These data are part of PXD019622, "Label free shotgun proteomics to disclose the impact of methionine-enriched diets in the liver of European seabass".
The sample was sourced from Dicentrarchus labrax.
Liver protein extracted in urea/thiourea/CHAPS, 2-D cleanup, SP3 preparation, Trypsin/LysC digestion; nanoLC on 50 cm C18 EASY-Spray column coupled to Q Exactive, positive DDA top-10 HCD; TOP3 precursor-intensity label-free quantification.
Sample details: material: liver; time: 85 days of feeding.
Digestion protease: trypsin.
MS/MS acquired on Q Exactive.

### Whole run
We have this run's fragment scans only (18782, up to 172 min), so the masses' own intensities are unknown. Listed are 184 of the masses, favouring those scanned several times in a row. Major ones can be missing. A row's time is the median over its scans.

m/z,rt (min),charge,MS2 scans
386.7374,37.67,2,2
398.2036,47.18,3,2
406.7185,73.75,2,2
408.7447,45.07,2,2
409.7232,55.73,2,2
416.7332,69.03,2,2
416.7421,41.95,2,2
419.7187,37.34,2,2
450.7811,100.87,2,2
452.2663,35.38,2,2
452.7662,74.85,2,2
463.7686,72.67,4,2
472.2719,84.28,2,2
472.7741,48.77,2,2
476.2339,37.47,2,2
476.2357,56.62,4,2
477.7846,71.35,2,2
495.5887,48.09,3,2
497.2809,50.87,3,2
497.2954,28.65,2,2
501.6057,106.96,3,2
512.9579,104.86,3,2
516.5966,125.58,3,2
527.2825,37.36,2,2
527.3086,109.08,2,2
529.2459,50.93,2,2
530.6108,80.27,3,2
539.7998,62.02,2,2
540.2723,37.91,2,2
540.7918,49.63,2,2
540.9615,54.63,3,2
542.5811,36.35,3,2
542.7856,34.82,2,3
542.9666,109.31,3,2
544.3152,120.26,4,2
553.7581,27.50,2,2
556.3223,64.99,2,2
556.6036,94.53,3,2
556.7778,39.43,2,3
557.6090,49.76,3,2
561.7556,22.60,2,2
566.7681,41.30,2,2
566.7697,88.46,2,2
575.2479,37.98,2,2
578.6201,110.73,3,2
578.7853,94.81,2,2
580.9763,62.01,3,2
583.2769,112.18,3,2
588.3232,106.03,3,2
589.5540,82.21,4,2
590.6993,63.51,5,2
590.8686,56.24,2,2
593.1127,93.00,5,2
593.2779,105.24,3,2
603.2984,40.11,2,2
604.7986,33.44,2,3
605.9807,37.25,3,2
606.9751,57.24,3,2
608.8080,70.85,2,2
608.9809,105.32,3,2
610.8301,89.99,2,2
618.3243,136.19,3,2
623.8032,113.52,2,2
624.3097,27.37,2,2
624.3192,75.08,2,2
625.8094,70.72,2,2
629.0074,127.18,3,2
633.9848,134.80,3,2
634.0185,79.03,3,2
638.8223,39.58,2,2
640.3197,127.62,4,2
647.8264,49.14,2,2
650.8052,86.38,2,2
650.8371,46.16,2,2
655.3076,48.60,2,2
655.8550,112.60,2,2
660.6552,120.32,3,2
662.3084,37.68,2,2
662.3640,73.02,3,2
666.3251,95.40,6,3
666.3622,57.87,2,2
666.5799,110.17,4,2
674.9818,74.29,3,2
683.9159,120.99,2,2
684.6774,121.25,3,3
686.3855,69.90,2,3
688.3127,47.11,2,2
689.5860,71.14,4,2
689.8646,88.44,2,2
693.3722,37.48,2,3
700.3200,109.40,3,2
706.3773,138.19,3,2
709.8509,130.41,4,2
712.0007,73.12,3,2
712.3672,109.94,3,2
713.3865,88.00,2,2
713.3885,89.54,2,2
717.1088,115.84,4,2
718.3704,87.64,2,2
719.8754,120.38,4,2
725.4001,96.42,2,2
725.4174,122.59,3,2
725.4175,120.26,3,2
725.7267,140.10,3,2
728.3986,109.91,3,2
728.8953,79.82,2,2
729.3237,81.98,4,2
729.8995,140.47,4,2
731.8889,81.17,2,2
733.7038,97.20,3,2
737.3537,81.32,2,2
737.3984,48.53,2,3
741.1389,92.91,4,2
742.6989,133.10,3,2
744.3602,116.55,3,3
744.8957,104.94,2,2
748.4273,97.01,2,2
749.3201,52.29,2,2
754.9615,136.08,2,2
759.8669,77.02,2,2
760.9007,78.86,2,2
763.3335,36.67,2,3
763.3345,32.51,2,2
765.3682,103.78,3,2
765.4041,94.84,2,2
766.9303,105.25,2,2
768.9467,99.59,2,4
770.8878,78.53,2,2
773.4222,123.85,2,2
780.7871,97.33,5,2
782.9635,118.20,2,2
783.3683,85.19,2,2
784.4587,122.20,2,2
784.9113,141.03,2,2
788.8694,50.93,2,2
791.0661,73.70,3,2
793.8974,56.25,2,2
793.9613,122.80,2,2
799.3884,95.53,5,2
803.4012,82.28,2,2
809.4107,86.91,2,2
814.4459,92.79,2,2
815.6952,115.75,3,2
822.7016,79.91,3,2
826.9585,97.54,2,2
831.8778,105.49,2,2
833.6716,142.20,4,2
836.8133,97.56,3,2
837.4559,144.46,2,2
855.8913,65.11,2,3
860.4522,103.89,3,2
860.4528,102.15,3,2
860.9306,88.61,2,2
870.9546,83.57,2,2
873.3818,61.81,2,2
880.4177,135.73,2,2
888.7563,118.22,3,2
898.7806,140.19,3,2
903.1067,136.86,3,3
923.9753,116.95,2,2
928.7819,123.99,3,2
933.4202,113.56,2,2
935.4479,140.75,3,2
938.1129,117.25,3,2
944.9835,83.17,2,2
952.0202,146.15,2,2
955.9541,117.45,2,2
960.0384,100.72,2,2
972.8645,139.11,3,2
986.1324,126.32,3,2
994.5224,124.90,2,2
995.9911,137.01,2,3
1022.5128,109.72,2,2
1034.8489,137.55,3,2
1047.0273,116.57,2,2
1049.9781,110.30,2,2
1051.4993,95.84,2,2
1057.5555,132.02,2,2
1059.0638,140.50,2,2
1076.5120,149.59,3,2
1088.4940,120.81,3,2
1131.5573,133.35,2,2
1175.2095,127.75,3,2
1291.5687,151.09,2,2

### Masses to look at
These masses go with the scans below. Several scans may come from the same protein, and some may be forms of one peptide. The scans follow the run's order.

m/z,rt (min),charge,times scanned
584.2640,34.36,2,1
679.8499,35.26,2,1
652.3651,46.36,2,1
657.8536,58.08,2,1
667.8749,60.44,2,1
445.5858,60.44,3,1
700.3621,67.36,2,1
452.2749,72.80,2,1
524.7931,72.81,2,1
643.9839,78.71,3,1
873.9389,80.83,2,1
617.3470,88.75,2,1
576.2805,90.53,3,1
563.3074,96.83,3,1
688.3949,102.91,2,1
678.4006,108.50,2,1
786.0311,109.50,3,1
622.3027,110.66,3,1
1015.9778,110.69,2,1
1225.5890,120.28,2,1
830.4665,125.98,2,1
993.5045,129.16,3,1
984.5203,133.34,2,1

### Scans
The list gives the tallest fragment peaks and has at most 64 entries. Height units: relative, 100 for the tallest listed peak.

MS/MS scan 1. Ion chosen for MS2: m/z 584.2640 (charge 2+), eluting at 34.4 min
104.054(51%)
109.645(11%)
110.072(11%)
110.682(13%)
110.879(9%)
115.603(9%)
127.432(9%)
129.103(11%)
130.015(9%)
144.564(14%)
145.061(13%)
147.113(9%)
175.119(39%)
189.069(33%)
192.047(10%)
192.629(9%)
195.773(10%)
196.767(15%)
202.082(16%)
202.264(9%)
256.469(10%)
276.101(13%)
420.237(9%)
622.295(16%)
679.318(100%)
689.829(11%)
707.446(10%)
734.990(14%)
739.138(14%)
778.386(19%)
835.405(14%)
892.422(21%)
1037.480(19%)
Leading candidate: MGSGGVGGQFDR (high)
Ion assignments:
- 679.318: y6
- 104.054: imm M
- 175.119: y1
- 189.069: b2
- 892.422: y9
- 778.386: y7
- 622.295: y5
- 202.082: int(GSG)
- 835.405: y8
- 145.061: int(GS)
- 276.101: b3

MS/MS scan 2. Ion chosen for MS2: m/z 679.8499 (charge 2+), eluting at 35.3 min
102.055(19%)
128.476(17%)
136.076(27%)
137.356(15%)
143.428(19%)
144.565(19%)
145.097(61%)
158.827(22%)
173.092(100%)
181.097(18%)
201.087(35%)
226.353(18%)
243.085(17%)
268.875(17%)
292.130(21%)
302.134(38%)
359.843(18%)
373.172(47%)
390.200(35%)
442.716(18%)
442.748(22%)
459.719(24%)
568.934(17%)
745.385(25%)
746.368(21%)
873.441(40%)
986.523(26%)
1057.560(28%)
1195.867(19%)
Leading candidate: TAEALQNQLNEK (high)
Ion assignments:
- 173.092: b2
- 145.097: a2
- 373.172: b4
- 873.441: y7
- 302.134: b3
- 390.200: y3
- 201.087: int(AE)
- 1057.560: y9
- 986.523: y8
- 745.385: y6
- 102.055: imm E

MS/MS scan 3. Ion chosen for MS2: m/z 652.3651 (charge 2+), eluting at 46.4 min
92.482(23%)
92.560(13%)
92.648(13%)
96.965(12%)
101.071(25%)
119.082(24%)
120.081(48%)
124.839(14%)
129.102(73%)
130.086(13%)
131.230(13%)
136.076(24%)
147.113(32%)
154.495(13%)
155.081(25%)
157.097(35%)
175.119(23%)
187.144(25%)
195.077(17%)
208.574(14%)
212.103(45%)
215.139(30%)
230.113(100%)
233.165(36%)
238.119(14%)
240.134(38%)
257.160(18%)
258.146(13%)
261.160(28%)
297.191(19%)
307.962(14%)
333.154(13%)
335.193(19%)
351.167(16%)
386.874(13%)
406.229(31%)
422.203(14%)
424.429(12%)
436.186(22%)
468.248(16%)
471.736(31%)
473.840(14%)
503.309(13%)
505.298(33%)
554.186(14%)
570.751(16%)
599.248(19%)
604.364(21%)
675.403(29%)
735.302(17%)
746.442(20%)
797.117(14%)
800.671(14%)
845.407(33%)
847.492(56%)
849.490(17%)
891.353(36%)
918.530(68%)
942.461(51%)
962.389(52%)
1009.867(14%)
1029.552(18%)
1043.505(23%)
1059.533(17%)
Leading candidate: GVTQATAAVVASTK (high)
Ion assignments:
- 129.102: a2
- 918.530: y10
- 847.492: y9
- 240.134: b3-H2O
- 157.097: b2
- 505.298: y5
- 147.113: y1
- 406.229: y4
- 675.403: y7
- 101.071: imm Q
- 604.364: y6
- 746.442: y8
- 335.193: y3
- 1029.552: y11-NH3
- 130.086: y1-NH3
- 258.146: b3
Likely co-fragmented peptide: GATLAYEYC(cam)EK, 2+, precursor 652.79. Ions: b3 230.113, y3 436.186, y4 599.248, y6 891.353, y7 962.389

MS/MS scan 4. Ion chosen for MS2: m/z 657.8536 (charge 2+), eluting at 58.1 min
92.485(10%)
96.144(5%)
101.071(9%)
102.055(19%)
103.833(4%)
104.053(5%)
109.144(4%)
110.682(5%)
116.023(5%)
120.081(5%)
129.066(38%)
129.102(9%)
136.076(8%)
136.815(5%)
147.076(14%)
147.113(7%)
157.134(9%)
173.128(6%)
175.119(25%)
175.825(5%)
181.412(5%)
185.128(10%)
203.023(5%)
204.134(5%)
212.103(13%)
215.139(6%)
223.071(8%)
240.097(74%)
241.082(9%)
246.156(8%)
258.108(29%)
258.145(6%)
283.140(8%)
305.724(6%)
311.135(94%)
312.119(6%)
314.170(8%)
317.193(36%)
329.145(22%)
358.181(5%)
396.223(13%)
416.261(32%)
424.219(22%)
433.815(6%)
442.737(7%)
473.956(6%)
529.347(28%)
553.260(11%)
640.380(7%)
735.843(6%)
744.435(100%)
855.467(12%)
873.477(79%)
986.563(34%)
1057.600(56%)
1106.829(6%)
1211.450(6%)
Leading candidate: EQALESQLVAAR (high)
Ion assignments:
- 744.435: y7
- 311.135: b3-H2O
- 873.477: y8
- 240.097: b2-H2O
- 1057.600: y10
- 317.193: y3
- 986.563: y9
- 416.261: y4
- 258.108: b2
- 529.347: y5
- 175.119: y1
- 329.145: b3
- 424.219: b4-H2O
- 102.055: a1
- 855.467: y8-H2O
- 553.260: b5-H2O
- 185.128: int(AL)
- 241.082: b2-NH3
- 101.071: imm Q
- 157.134: int(AL-CO)
- 314.170: int(ALE)
- 246.156: y2
- 640.380: y6-NH3
- 312.119: b3-NH3

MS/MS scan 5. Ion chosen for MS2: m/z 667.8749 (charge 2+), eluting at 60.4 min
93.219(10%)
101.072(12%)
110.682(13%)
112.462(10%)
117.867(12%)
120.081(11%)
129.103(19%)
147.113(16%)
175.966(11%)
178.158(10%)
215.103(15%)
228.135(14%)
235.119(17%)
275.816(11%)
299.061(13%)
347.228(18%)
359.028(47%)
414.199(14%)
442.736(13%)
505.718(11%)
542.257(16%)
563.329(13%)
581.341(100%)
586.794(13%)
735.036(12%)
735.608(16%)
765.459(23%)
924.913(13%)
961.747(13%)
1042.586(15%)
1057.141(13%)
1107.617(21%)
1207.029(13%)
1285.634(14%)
Leading candidate: GAVDGGLAIPHSLK (fairly high)
Ion assignments:
- 581.341: y5
- 765.459: y7
- 1107.617: y11
- 129.103: y1-H2O
- 347.228: y3
- 147.113: y1
- 228.135: b3
- 563.329: y5-H2O
- 101.072: a2

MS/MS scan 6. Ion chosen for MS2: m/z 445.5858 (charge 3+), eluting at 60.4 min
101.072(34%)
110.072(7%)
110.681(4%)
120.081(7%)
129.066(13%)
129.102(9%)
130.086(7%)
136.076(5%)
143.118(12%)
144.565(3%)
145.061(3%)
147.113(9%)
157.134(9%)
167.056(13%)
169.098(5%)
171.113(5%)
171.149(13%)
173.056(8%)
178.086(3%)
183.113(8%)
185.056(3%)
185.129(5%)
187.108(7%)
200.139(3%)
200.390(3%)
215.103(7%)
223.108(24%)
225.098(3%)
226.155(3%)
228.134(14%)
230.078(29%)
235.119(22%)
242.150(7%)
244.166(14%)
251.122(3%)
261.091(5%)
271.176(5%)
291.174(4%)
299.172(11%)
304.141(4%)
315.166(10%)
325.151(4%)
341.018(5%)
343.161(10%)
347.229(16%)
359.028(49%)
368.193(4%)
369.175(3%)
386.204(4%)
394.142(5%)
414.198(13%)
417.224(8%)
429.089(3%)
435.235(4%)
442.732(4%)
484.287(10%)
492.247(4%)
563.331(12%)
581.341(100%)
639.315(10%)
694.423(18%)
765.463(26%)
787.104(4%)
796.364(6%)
The same neutral mass as scan 5, at another charge and at about the same time. Shared peaks include scan 5's b3, y1, y3, y5 and y7.
Leading candidate: GAVDGGLAIPHSLK (high)
Ion assignments:
- 581.341: y5
- 101.072: a2
- 230.078: int(DGG)
- 765.463: y7
- 235.119: int(PH)
- 694.423: y6
- 347.229: y3
- 228.134: b3
- 129.066: b2
- 563.331: y5-H2O
- 143.118: int(AV-CO)
- 299.172: int(GGLA)
- 315.166: a4
- 484.287: y4
- 343.161: b4
- 147.113: y1
- 129.102: y1-H2O
- 157.134: int(LA-CO)
- 173.056: int(DG)
- 110.072: imm H
- 187.108: int(VD-CO)
- 215.103: int(VD)
- 130.086: y1-NH3
- 242.150: int(GLA)
- 185.129: int(LA)
- 171.113: int(AV)
- 325.151: b4-H2O
- 291.174: y5 2+
- 435.235: int(IPHS)
- 200.139: a3
- 225.098: int(HS)
- 145.061: int(DG-CO)

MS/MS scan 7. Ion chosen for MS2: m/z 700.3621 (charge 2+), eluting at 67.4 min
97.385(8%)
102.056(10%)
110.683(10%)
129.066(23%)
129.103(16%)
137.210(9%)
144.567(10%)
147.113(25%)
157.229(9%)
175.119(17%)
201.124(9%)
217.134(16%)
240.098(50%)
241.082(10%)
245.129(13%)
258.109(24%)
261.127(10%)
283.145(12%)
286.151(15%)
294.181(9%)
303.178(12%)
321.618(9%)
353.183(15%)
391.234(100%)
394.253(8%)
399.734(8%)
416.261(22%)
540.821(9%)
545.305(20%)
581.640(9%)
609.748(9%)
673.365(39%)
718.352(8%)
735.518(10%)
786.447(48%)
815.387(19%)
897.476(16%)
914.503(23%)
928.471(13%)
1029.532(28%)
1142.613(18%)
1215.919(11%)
Leading candidate: EQLDQLQELQR (high)
Ion assignments:
- 240.098: b2-H2O
- 786.447: y6
- 673.365: y5
- 1029.532: y8
- 258.109: b2
- 914.503: y7
- 416.261: y3
- 545.305: y4
- 1142.613: y9
- 175.119: y1
- 897.476: y7-NH3
- 286.151: y2-NH3
- 353.183: b3-H2O
- 303.178: y2
- 241.082: b2-NH3
- 102.056: a1

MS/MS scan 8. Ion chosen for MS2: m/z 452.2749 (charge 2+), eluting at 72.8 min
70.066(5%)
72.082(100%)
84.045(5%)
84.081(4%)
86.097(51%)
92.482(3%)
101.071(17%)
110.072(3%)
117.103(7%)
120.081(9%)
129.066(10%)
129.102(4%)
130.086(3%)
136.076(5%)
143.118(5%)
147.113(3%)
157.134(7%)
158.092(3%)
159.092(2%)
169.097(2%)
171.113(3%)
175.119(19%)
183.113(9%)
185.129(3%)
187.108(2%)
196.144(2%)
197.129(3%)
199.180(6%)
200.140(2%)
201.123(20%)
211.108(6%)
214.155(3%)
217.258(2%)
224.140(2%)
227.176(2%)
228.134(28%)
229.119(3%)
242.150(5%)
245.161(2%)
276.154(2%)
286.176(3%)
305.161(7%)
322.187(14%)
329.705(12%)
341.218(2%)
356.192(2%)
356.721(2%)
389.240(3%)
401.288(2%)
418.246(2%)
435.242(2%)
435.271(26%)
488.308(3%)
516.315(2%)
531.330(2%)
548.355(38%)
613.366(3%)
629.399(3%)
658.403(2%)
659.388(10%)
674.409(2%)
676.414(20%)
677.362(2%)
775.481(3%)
Leading candidate: GAVQIIFR (high)
Ion assignments:
- 72.082: imm V
- 86.097: imm L/I
- 548.355: y4
- 228.134: b3
- 435.271: y3
- 676.414: y5
- 175.119: y1
- 101.071: a2
- 322.187: y2
- 129.066: b2
- 659.388: y5-NH3
- 120.081: imm F
- 305.161: y2-NH3
- 199.180: int(II-CO)
- 84.045: imm Q-NH3
- 143.118: int(AV-CO)
- 242.150: int(QI)
- 214.155: int(QI-CO)
- 775.481: y6
- 171.113: int(AV)
- 158.092: y1-NH3
- 227.176: int(II)
- 418.246: y3-NH3
- 200.140: a3
- 356.192: b4
- 531.330: y4-NH3
- 341.218: int(VQI)

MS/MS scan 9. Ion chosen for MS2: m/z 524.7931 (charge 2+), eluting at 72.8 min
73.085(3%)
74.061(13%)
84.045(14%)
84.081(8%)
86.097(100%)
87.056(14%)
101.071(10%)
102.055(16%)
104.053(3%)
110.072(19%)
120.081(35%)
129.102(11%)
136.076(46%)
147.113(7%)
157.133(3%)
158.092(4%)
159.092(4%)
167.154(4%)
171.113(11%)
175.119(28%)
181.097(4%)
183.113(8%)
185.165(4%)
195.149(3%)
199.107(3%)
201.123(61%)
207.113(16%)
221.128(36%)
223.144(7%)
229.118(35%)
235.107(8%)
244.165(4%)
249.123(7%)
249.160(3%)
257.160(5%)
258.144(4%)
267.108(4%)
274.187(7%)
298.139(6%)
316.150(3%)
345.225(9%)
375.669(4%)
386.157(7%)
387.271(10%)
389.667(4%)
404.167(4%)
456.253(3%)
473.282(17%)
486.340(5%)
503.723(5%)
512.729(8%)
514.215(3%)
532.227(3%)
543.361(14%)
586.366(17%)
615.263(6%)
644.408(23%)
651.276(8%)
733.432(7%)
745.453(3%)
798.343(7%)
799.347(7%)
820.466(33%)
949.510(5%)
Leading candidate: VESFLQAVR (high)
Ion assignments:
- 86.097: imm L/I
- 201.123: a2
- 229.118: b2
- 120.081: imm F
- 820.466: y7
- 175.119: y1
- 586.366: y5
- 473.282: y4
- 207.113: int(SF-CO)
- 102.055: imm E
- 84.045: imm E-H2O
- 171.113: int(AV)
- 101.071: imm Q
- 345.225: y3
- 235.107: int(SF)
- 733.432: y6
- 274.187: y2
- 298.139: b3-H2O
- 257.160: y2-NH3
- 949.510: y8
- 158.092: y1-NH3
- 316.150: b3
- 456.253: y4-NH3
Likely co-fragmented peptide: EHHQTYLDLNPTTGVIVR, 4+, precursor 524.02. Ions: b2 267.108, y3 387.271, b3 404.167, y4 486.340, b4 532.227, y5 543.361, y6 644.408, y7 745.453

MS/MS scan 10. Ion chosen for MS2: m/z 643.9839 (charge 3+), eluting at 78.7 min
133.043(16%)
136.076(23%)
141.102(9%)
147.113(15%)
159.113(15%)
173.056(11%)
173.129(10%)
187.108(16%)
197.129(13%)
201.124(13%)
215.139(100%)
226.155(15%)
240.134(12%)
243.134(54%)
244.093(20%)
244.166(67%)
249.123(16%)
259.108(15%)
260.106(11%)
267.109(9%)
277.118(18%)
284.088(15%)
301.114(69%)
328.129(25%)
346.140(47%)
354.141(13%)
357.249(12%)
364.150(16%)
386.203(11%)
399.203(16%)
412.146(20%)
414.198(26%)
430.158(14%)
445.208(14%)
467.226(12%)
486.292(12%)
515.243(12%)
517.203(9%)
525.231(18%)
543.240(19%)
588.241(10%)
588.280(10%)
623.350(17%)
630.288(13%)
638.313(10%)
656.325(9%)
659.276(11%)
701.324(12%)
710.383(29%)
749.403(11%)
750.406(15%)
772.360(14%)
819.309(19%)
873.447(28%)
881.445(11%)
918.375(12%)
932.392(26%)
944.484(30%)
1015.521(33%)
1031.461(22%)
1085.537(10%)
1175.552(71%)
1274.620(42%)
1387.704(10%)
Leading candidate: IEGDQIVC(cam)AAYSHELPK (high)
Ion assignments:
- 215.139: a2
- 1175.552: y10
- 301.114: int(GDQ)
- 244.166: y2
- 243.134: b2
- 1274.620: y11
- 1015.521: y9
- 944.484: y8
- 710.383: y6
- 873.447: y7
- 414.198: int(GDQI)
- 136.076: imm Y
- 244.093: int(DQ)
- 543.240: b5
- 525.231: b5-H2O
- 623.350: y5
- 133.043: imm C(cam)
- 226.155: y2-H2O
- 147.113: y1
- 430.158: int(EGDQ)
- 354.141: int(SHE)
- 515.243: a5
- 486.292: y4
- 357.249: y3
- 467.226: int(SHEL)
- 173.056: int(GD)
- 260.106: int(VC(cam))
- 638.313: precursor-NH3 3+
- 1387.704: y12
- 588.280: y10 2+
- 517.203: int(YSHE)
- 656.325: b6
- 267.109: int(HE)

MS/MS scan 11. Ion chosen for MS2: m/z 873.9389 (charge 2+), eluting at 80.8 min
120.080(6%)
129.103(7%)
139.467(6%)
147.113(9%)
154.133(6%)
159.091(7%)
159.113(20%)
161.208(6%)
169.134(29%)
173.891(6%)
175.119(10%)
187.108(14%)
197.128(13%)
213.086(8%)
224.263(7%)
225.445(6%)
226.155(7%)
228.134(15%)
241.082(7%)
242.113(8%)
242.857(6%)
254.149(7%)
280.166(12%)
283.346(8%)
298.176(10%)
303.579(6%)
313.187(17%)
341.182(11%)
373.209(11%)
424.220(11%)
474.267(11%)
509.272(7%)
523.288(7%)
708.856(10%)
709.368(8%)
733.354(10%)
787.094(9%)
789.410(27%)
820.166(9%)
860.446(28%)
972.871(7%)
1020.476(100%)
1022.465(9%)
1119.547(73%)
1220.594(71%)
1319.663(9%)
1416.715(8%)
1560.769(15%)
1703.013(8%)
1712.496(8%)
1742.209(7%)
Leading candidate: SVSGPVTVC(cam)ASVEEAVR (high)
Ion assignments:
- 1020.476: y9
- 1119.547: y10
- 1220.594: y11
- 169.134: int(PV-CO)
- 860.446: y8
- 789.410: y7
- 159.113: a2
- 1560.769: y15
- 187.108: b2
- 197.128: int(PV)
- 280.166: int(PVT-H2O)
- 341.182: int(VSGP)
- 474.267: y4
- 708.856: y13 2+
- 298.176: int(PVT)
- 175.119: y1
- 1319.663: y12
- 242.113: int(SGP)
- 1416.715: y13
- 254.149: int(GPV)
- 509.272: b6-H2O

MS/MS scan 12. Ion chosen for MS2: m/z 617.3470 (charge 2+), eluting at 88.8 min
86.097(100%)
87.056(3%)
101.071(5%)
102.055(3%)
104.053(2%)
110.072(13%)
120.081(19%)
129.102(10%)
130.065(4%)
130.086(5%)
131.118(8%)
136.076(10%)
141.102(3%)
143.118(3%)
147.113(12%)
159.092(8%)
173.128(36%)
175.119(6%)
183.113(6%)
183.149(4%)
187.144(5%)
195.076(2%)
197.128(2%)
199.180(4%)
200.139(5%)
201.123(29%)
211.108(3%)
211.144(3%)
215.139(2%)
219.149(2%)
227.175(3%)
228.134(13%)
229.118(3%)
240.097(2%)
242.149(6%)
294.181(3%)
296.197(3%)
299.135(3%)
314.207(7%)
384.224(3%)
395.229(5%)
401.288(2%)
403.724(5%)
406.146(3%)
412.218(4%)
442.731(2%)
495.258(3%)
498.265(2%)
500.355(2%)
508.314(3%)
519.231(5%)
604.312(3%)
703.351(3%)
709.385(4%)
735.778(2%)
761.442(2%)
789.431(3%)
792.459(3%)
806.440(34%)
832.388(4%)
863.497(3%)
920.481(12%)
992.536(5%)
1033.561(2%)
Leading candidate: SLINPSNITFK (high)
Ion assignments:
- 86.097: imm L/I
- 173.128: a2
- 806.440: y7
- 201.123: b2
- 120.081: imm F
- 228.134: int(IN)
- 920.481: y8
- 147.113: y1
- 129.102: y1-H2O
- 314.207: b3
- 183.113: b2-H2O
- 395.229: y3
- 200.139: int(IN-CO)
- 403.724: y7 2+
- 187.144: int(IT-CO)
- 130.086: y1-NH3
- 709.385: y6
- 412.218: int(INPS)
- 199.180: int(LI-CO)
- 299.135: int(NPS)
- 87.056: imm N
- 294.181: y2
- 296.197: b3-H2O
- 227.175: int(LI)
- 508.314: y4
- 215.139: int(IT)
- 1033.561: y9
- 197.128: int(IT-H2O)

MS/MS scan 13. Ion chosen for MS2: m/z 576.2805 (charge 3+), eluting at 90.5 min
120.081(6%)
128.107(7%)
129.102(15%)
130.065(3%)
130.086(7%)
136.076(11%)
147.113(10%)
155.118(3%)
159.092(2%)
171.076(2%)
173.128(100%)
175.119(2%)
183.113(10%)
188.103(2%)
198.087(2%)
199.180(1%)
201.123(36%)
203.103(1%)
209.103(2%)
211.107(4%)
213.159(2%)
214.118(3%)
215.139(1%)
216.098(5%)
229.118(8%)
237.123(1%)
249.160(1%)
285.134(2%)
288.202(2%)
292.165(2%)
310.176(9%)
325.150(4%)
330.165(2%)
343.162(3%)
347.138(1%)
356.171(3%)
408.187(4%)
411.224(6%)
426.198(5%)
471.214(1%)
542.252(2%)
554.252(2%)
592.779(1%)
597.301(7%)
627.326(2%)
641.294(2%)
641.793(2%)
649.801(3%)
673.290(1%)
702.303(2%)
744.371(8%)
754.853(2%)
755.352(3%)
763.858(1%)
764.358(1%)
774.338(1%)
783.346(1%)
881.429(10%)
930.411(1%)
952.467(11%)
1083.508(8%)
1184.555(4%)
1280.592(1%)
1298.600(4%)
Leading candidate: TVEVNTMAHFWTYK (high)
Ion assignments:
- 173.128: a2
- 201.123: b2
- 129.102: y1-H2O
- 952.467: y7
- 136.076: imm Y
- 147.113: y1
- 183.113: b2-H2O
- 881.429: y6
- 310.176: y2
- 229.118: int(VE)
- 744.371: y5
- 1083.508: y8
- 130.086: y1-NH3
- 597.301: y4
- 120.081: imm F
- 411.224: y3
- 216.098: int(NT)
- 1184.555: y9
- 1298.600: y10
- 325.150: int(EVN-H2O)
- 211.107: int(VE-H2O)
- 649.801: y10 2+
- 343.162: int(EVN)
- 356.171: int(AHF)
- 214.118: int(VN)
- 755.352: y12-NH3 2+
- 209.103: int(AH)
- 188.103: int(NT-CO)
- 159.092: imm W
- 285.134: int(HF)
- 641.793: y10-NH3 2+ 13C
- 330.165: b3
- 542.252: y8 2+
- 292.165: y2-H2O
- 198.087: int(NT-H2O)
- 641.294: y10-NH3 2+
- 754.853: y12-H2O 2+
- 764.358: y12 2+ 13C
- 1280.592: y10-H2O
- 592.779: y9 2+
- 347.138: int(NTM)
- 763.858: y12 2+
- 471.214: int(HFW)

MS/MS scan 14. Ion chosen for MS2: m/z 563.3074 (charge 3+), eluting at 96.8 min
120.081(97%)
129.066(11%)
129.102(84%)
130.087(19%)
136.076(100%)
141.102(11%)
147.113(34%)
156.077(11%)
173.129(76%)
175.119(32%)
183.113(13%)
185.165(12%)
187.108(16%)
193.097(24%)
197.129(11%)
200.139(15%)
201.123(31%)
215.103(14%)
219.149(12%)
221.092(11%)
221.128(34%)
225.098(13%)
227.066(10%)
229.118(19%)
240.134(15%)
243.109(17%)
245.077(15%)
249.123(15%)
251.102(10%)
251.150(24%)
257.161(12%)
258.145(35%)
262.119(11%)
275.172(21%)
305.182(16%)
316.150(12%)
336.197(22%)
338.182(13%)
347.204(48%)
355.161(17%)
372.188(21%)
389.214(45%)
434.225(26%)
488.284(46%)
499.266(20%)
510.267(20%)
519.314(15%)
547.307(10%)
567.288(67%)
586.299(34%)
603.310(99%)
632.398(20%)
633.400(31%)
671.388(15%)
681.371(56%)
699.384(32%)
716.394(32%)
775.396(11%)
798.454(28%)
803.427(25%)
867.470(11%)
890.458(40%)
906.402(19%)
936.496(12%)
Leading candidate: TFLHSIVSSLDVNQK (high)
Ion assignments:
- 603.310: y5
- 120.081: imm F
- 129.102: y1-H2O
- 173.129: int(SI-CO)
- 681.371: b6-H2O
- 488.284: y4
- 389.214: y3
- 890.458: y8
- 258.145: y2-NH3
- 586.299: b5
- 147.113: y1
- 221.128: a2
- 699.384: b6
- 716.394: y6
- 201.123: int(SI)
- 798.454: b7
- 803.427: y7
- 251.150: int(LH)
- 275.172: y2
- 372.188: y3-NH3
- 499.266: b4
- 130.087: y1-NH3
- 229.118: int(LD)
- 243.109: int(NQ)
- 187.108: int(VS)
- 671.388: a6
- 249.123: b2
- 215.103: int(DV)
- 338.182: int(LHS)
- 225.098: int(HS)
- 183.113: int(SI-H2O)
- 316.150: int(SLD)
- 257.161: y2-H2O
- 867.470: b8-H2O

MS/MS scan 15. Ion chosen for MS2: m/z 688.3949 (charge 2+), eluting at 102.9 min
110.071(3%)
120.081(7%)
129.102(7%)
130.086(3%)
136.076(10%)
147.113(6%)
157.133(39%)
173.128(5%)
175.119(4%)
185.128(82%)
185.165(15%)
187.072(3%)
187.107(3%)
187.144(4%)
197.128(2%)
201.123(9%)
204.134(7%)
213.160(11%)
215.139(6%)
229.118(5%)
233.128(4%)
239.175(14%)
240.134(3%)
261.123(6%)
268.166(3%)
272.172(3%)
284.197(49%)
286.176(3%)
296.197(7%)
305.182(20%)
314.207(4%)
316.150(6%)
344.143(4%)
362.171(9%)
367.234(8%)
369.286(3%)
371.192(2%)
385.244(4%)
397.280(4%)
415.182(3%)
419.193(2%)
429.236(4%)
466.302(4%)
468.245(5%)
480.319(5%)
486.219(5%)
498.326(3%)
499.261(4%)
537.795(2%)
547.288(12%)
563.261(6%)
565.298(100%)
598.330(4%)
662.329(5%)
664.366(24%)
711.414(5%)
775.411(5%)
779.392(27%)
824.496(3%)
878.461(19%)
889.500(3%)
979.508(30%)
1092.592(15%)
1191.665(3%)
Leading candidate: ALLSLVSTKGSGSR (low)
Ion assignments:
- 185.128: b2
- 157.133: a2
- 779.392: y8
- 878.461: y9
- 367.234: b4-H2O
- 296.197: int(LLS-H2O)
- 480.319: b5-H2O
- 175.119: y1
- 314.207: int(LLS)
- 385.244: b4
- 498.326: b5
- 1191.665: y12

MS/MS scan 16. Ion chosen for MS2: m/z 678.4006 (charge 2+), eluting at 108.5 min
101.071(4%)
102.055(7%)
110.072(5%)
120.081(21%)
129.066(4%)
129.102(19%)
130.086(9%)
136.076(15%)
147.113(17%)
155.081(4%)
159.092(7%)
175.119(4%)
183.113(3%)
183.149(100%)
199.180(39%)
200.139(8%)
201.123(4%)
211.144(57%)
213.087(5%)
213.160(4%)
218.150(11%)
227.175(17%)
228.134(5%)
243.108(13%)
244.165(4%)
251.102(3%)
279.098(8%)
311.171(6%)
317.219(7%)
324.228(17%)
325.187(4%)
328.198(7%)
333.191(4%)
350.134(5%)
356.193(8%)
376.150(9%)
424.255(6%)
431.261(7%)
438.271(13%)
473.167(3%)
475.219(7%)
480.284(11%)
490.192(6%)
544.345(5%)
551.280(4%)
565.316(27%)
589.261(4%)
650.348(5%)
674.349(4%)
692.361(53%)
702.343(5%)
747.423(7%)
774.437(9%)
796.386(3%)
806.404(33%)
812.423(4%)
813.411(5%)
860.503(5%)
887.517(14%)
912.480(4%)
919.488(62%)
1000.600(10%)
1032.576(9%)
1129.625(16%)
Leading candidate: LLPILNPDYVAK (high)
Ion assignments:
- 183.149: int(LP-CO)
- 919.488: y8
- 211.144: int(LP)
- 692.361: y6
- 199.180: a2
- 806.404: y7
- 565.316: y10 2+
- 129.102: y1-H2O
- 227.175: b2
- 147.113: y1
- 324.228: b3
- 1129.625: y10
- 136.076: imm Y
- 438.271: int(PILN)
- 218.150: y2
- 480.284: y4
- 1032.576: y9
- 376.150: int(PDY)
- 130.086: y1-NH3
- 279.098: int(DY)
- 200.139: y2-H2O
- 317.219: y3
- 475.219: int(PDYV)
- 490.192: int(NPDY)
- 650.348: int(PILNPD)
- 228.134: int(LN)
- 213.087: int(PD)
- 201.123: y2-NH3
- 674.349: y6-H2O
- 325.187: int(LNP)
- 251.102: int(DY-CO)

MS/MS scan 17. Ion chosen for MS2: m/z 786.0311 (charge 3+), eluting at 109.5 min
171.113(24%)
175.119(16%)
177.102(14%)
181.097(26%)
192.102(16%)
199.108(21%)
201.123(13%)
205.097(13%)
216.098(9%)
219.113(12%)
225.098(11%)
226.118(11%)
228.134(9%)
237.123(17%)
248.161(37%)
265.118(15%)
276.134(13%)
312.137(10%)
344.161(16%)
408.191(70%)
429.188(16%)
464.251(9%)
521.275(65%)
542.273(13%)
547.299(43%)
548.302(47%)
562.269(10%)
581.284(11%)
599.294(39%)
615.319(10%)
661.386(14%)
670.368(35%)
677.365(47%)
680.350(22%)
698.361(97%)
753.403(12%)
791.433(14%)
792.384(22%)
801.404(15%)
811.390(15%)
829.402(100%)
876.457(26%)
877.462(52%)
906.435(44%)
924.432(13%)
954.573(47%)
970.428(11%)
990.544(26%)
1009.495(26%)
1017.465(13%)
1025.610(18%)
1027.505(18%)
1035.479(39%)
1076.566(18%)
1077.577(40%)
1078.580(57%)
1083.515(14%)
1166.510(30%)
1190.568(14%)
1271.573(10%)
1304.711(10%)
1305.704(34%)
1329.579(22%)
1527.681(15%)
Leading candidate: HSGFLGVMPTYMENDGVLC(cam)TK (high)
Ion assignments:
- 829.402: b8
- 698.361: b7
- 408.191: y3
- 521.275: y4
- 677.365: y6
- 906.435: y8
- 1035.479: y9
- 599.294: b6
- 248.161: y2
- 670.368: a7
- 1166.510: y10
- 1009.495: b10-H2O
- 181.097: int(PT-H2O)
- 171.113: int(LG)
- 680.350: b7-H2O
- 1329.579: y11
- 792.384: y7
- 199.108: int(PT)
- 1027.505: b10
- 237.123: int(TY-CO)
- 429.188: b4
- 811.390: b8-H2O
- 1527.681: y13
- 265.118: int(TY)
- 801.404: a8
- 1190.568: b11
- 177.102: int(GF-CO)
- 542.273: b5
- 1017.465: y9-H2O
- 205.097: int(GF)
- 225.098: b2
- 581.284: b6-H2O

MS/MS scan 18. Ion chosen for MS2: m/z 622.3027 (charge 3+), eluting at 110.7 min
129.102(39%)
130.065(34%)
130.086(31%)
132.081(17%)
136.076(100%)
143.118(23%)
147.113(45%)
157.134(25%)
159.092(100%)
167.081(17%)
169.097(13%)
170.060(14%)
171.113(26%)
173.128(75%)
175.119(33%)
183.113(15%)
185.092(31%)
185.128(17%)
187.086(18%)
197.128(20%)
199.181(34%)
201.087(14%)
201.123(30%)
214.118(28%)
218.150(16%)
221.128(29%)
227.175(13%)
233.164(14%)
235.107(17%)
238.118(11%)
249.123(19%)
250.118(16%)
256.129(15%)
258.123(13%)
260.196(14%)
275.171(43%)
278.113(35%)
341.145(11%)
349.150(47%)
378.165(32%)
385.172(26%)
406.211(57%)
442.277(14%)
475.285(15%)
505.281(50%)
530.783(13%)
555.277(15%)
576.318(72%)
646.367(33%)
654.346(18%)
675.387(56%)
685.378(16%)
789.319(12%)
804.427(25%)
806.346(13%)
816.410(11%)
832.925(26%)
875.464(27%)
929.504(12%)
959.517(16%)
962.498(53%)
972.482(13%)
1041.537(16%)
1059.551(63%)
Leading candidate: GDVNYAWPSAEVAVMGAK (high)
Ion assignments:
- 136.076: imm Y
- 159.092: imm W
- 576.318: y6
- 1059.551: y11
- 406.211: y4
- 675.387: y7
- 962.498: y10
- 505.281: y5
- 349.150: int(NYA)
- 147.113: y1
- 275.171: y3
- 129.102: y1-H2O
- 278.113: int(NY)
- 130.086: y1-NH3
- 185.092: int(PS)
- 201.123: y2-NH3
- 214.118: int(VN)
- 875.464: y9
- 171.113: int(VA)
- 385.172: int(PSAE)
- 804.427: y8
- 143.118: int(VA-CO)
- 167.081: int(PS-H2O)
- 235.107: int(YA)
- 1041.537: y11-H2O
- 250.118: int(NY-CO)
- 218.150: y2
- 555.277: int(PSAEVA)
- 256.129: int(PSA)
- 201.087: int(AE)
- 806.346: b7
- 258.123: int(AW)
- 789.319: b7-NH3
- 238.118: int(PSA-H2O)

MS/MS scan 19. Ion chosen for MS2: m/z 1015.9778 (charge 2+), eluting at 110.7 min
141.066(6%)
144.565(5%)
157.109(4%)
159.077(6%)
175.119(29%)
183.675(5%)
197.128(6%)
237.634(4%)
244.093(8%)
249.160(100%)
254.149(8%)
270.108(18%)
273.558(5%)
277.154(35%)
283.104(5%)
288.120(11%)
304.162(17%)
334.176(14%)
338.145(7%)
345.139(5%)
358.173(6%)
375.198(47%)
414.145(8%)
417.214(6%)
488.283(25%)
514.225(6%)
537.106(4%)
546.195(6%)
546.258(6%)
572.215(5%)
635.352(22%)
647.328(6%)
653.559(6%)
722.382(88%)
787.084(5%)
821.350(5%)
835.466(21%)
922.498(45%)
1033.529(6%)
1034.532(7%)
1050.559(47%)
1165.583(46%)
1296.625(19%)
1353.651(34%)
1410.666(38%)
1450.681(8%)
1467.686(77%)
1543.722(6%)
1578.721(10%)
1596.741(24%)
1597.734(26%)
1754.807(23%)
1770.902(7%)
Leading candidate: YIGTEGGGMDQSISFLAER (high)
Ion assignments:
- 249.160: a2
- 722.382: y6
- 1467.686: y14
- 1050.559: y9
- 375.198: y3
- 1165.583: y10
- 922.498: y8
- 1410.666: y13
- 277.154: b2
- 1353.651: y12
- 175.119: y1
- 1597.734: y15 13C
- 488.283: y4
- 1596.741: y15
- 1754.807: y17
- 635.352: y5
- 835.466: y7
- 1296.625: y11
- 270.108: int(GTE-H2O)
- 304.162: y2
- 334.176: b3
- 288.120: int(GTE)
- 1578.721: y15-H2O
- 244.093: int(DQ)
- 1034.532: y9-NH3 13C
- 141.066: int(GT-H2O)
- 417.214: b4-H2O
- 1033.529: y9-NH3
- 546.258: b5-H2O
- 358.173: y3-NH3
- 159.077: int(GT)
- 345.139: int(GTEG)
- 157.109: y1-H2O

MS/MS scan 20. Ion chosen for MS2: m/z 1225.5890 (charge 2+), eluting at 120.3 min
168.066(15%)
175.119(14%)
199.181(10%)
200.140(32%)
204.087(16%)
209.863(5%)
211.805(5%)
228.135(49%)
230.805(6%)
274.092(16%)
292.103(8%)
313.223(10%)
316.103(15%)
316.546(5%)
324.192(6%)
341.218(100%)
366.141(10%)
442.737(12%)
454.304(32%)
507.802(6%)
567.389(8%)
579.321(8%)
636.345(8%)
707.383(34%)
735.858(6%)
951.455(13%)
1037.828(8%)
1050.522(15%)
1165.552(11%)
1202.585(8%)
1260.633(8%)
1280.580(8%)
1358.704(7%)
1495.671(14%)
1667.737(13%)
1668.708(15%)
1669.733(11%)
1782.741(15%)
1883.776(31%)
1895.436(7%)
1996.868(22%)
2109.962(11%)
Leading candidate: NLILITDGDSQDDVEDAGQYIR (high)
Ion assignments:
- 341.218: b3
- 228.135: b2
- 707.383: y6
- 200.140: a2
- 454.304: b4
- 1883.776: y17
- 1996.868: y18
- 1050.522: y9
- 1782.741: y16
- 175.119: y1
- 1495.671: y13
- 1667.737: y15
- 951.455: y8
- 1165.552: y10
- 2109.962: y19
- 313.223: a3
- 1280.580: y11
- 567.389: b5
- 636.345: y5
- 579.321: y4
- 324.192: b3-NH3

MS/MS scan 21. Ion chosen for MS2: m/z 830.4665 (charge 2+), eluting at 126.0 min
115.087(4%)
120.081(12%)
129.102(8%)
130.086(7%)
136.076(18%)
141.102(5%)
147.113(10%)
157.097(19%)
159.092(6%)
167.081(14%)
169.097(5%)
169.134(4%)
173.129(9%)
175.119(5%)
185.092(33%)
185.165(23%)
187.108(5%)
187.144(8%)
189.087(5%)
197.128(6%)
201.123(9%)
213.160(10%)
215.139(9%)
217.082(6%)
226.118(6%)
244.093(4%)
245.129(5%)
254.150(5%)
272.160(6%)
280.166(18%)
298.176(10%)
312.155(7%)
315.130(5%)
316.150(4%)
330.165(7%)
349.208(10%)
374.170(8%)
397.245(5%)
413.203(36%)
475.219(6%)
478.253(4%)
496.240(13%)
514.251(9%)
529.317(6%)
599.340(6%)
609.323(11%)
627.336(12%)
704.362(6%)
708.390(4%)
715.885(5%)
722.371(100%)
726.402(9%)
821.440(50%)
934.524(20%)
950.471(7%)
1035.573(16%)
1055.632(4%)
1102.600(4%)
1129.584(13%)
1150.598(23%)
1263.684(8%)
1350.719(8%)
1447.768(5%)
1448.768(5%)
Leading candidate: LVPSLDTIVPFETTK (high)
Ion assignments:
- 722.371: y6
- 821.440: y7
- 413.203: int(PSLD)
- 185.092: int(PS)
- 185.165: a2
- 1150.598: y10
- 934.524: y8
- 157.097: int(PS-CO)
- 280.166: int(PSL-H2O)
- 1035.573: y9
- 167.081: int(PS-H2O)
- 627.336: int(PSLDTI)
- 120.081: imm F
- 349.208: y3
- 147.113: y1
- 298.176: int(PSL)
- 213.160: b2
- 215.139: int(TI)
- 173.129: int(SL-CO)
- 726.402: b7
- 201.123: int(SL)
- 514.251: int(PSLDT)
- 1263.684: y11
- 129.102: y1-H2O
- 1350.719: y12
- 187.144: int(TI-CO)
- 374.170: int(PFE)
- 130.086: y1-NH3
- 312.155: int(LDT-H2O)
- 330.165: int(LDT)
- 704.362: y6-H2O
- 217.082: int(DT)
- 197.128: int(VP)
- 475.219: int(PFET)
- 189.087: int(DT-CO)
- 397.245: b4
- 1448.768: y13 13C
- 245.129: int(PF)
- 1447.768: y13
- 478.253: y4
- 708.390: b7-H2O
- 316.150: int(SLD)
- 169.134: int(VP-CO)

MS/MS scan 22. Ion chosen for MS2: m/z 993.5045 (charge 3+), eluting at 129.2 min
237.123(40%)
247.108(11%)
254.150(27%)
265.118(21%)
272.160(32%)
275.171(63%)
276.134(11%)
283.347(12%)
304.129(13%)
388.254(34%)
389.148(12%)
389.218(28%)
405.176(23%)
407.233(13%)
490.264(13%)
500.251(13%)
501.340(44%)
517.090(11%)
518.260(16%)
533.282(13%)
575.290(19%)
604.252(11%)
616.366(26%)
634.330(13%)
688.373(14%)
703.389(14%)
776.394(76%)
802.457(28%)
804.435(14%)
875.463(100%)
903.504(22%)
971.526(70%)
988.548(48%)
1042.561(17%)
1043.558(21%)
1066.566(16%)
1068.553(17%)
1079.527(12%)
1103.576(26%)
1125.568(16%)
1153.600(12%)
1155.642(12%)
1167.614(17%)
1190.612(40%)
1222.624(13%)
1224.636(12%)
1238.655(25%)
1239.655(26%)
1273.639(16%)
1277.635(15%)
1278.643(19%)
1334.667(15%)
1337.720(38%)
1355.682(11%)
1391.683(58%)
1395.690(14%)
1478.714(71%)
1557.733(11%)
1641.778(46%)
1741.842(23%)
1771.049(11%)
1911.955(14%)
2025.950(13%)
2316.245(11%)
Leading candidate: IGTYTGPLQHGIVYSGGSSDIVC(cam)DLLGAK (high)
Ion assignments:
- 875.463: y8
- 776.394: y7
- 1478.714: y15
- 971.526: y9-NH3
- 275.171: y3
- 1391.683: y14
- 988.548: y9
- 1641.778: y16
- 501.340: y5
- 1190.612: y11
- 237.123: int(TY-CO)
- 1337.720: b13
- 388.254: y4
- 272.160: b3
- 254.150: b3-H2O
- 1103.576: y10
- 1239.655: b12 13C
- 616.366: y6
- 1238.655: b12
- 265.118: int(TY)
- 1278.643: y12 13C
- 1068.553: b10
- 1125.568: b11
- 518.260: b5-H2O
- 1277.635: y12
- 1334.667: y13
- 1395.690: y27-H2O 2+
- 533.282: int(PLQHG)
- 1079.527: y21-H2O 2+
- 389.148: int(C(cam)DL)
- 247.108: int(TY-H2O)

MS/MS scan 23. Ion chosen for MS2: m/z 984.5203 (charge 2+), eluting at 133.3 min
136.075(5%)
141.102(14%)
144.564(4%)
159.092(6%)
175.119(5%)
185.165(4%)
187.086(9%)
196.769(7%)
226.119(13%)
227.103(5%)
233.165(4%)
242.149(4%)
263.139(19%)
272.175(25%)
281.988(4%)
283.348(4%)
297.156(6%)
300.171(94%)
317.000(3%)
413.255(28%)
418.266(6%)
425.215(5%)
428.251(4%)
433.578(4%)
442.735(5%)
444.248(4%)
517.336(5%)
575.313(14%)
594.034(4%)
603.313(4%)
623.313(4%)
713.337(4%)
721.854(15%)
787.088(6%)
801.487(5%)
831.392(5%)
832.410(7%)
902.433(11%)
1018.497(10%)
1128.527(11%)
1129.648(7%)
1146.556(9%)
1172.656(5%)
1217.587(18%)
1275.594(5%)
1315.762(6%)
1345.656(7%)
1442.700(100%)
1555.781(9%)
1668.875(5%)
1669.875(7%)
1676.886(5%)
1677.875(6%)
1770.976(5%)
Leading candidate: LWLLPQAQWQEGETLR (high)
Ion assignments:
- 1442.700: y12
- 300.171: b2
- 413.255: b3
- 272.175: a2
- 1217.587: y10
- 721.854: y12 2+
- 575.313: y5
- 226.119: int(PQ)
- 1128.527: y9-H2O
- 1018.497: y8
- 1146.556: y9
- 1555.781: y13
- 832.410: y7
- 1345.656: y11
- 1669.875: y14 13C
- 297.156: int(PQA)
- 159.092: imm W
- 425.215: int(PQAQ)
- 1668.875: y14
- 175.119: y1
- 713.337: y12-NH3 2+

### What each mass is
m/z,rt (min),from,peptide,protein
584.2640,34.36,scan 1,MGSGGVGGQFDR,hnrnpm
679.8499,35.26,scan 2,TAEALQNQLNEK,hip1
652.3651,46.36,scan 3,GVTQATAAVVASTK,hip1
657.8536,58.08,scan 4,EQALESQLVAAR,hip1
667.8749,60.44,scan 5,GAVDGGLAIPHSLK,rpl5a
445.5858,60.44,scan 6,GAVDGGLAIPHSLK,rpl5a
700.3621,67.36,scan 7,EQLDQLQELQR,hip1
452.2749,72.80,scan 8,GAVQIIFR,pccb
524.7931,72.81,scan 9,VESFLQAVR,galk2
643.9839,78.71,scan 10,IEGDQIVC(cam)AAYSHELPK,rpl5a
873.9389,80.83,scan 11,SVSGPVTVC(cam)ASVEEAVR,CRYM
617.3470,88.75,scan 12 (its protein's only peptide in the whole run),SLINPSNITFK,LYPLA1 (rests on one peptide)
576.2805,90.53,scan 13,TVEVNTMAHFWTYK,Epidermal retinal dehydrogenase 2 (A0A8P4K722)
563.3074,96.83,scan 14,TFLHSIVSSLDVNQK,Collagen type VI alpha 6 chain (A0A8P4G331)
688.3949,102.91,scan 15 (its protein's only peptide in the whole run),ALLSLVSTKGSGSR (only a guess),"PTPRG, if the peptide is right (rests on one peptide)"
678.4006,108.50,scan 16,LLPILNPDYVAK,Epidermal retinal dehydrogenase 2 (A0A8P4K722)
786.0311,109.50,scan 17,HSGFLGVMPTYMENDGVLC(cam)TK,CRYM
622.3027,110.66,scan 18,GDVNYAWPSAEVAVMGAK,pccb
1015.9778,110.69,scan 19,YIGTEGGGMDQSISFLAER,galk2
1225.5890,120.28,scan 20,NLILITDGDSQDDVEDAGQYIR,Collagen type VI alpha 6 chain (A0A8P4G331)
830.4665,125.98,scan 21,LVPSLDTIVPFETTK,pccb
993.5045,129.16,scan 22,IGTYTGPLQHGIVYSGGSSDIVC(cam)DLLGAK,nt5c2b
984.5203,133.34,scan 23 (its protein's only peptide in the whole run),LWLLPQAQWQEGETLR,mrpl46 (rests on one peptide)

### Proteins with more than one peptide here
- Scans 2, 3, 4 and 7: 4 peptides of Huntingtin-interacting protein 1-related protein (hip1, A0A8C4DZM6). These scans cover residues 530-540, 615-626, 630-641 and 962-975 of its 1124 residues.
- Scans 5, 6 and 10: 2 peptides of Large ribosomal subunit protein uL18 (rpl5a, A0A8P4GJP3). These scans cover residues 69-85 and 165-178 of its 298 residues.
- Scans 8, 18 and 21: 3 peptides of Propionyl-CoA carboxylase beta chain, mitochondrial (pccb, A0A8C4H9D3). These scans cover residues 319-333 and 470-495 of its 560 residues.
- Scans 9 and 19: 2 peptides of N-acetylgalactosamine kinase (galk2, A0A8C4EIR2). These scans cover residues 181-199 and 417-425 of its 458 residues.
- Scans 11 and 17: 2 peptides of Ketimine reductase mu-crystallin (CRYM, E6ZGP4). These scans cover residues 54-74 and 178-194 of its 315 residues.
- Scans 13 and 16: 2 peptides of Epidermal retinal dehydrogenase 2 (LOC127370060, A0A8P4K722). These scans cover residues 141-154 and 237-248 of its 306 residues.
- Scans 14 and 20: 2 peptides of Collagen type VI alpha 6 chain (LOC127362986, A0A8P4G331). These scans cover residues 436-450 and 1286-1307 of its 2481 residues.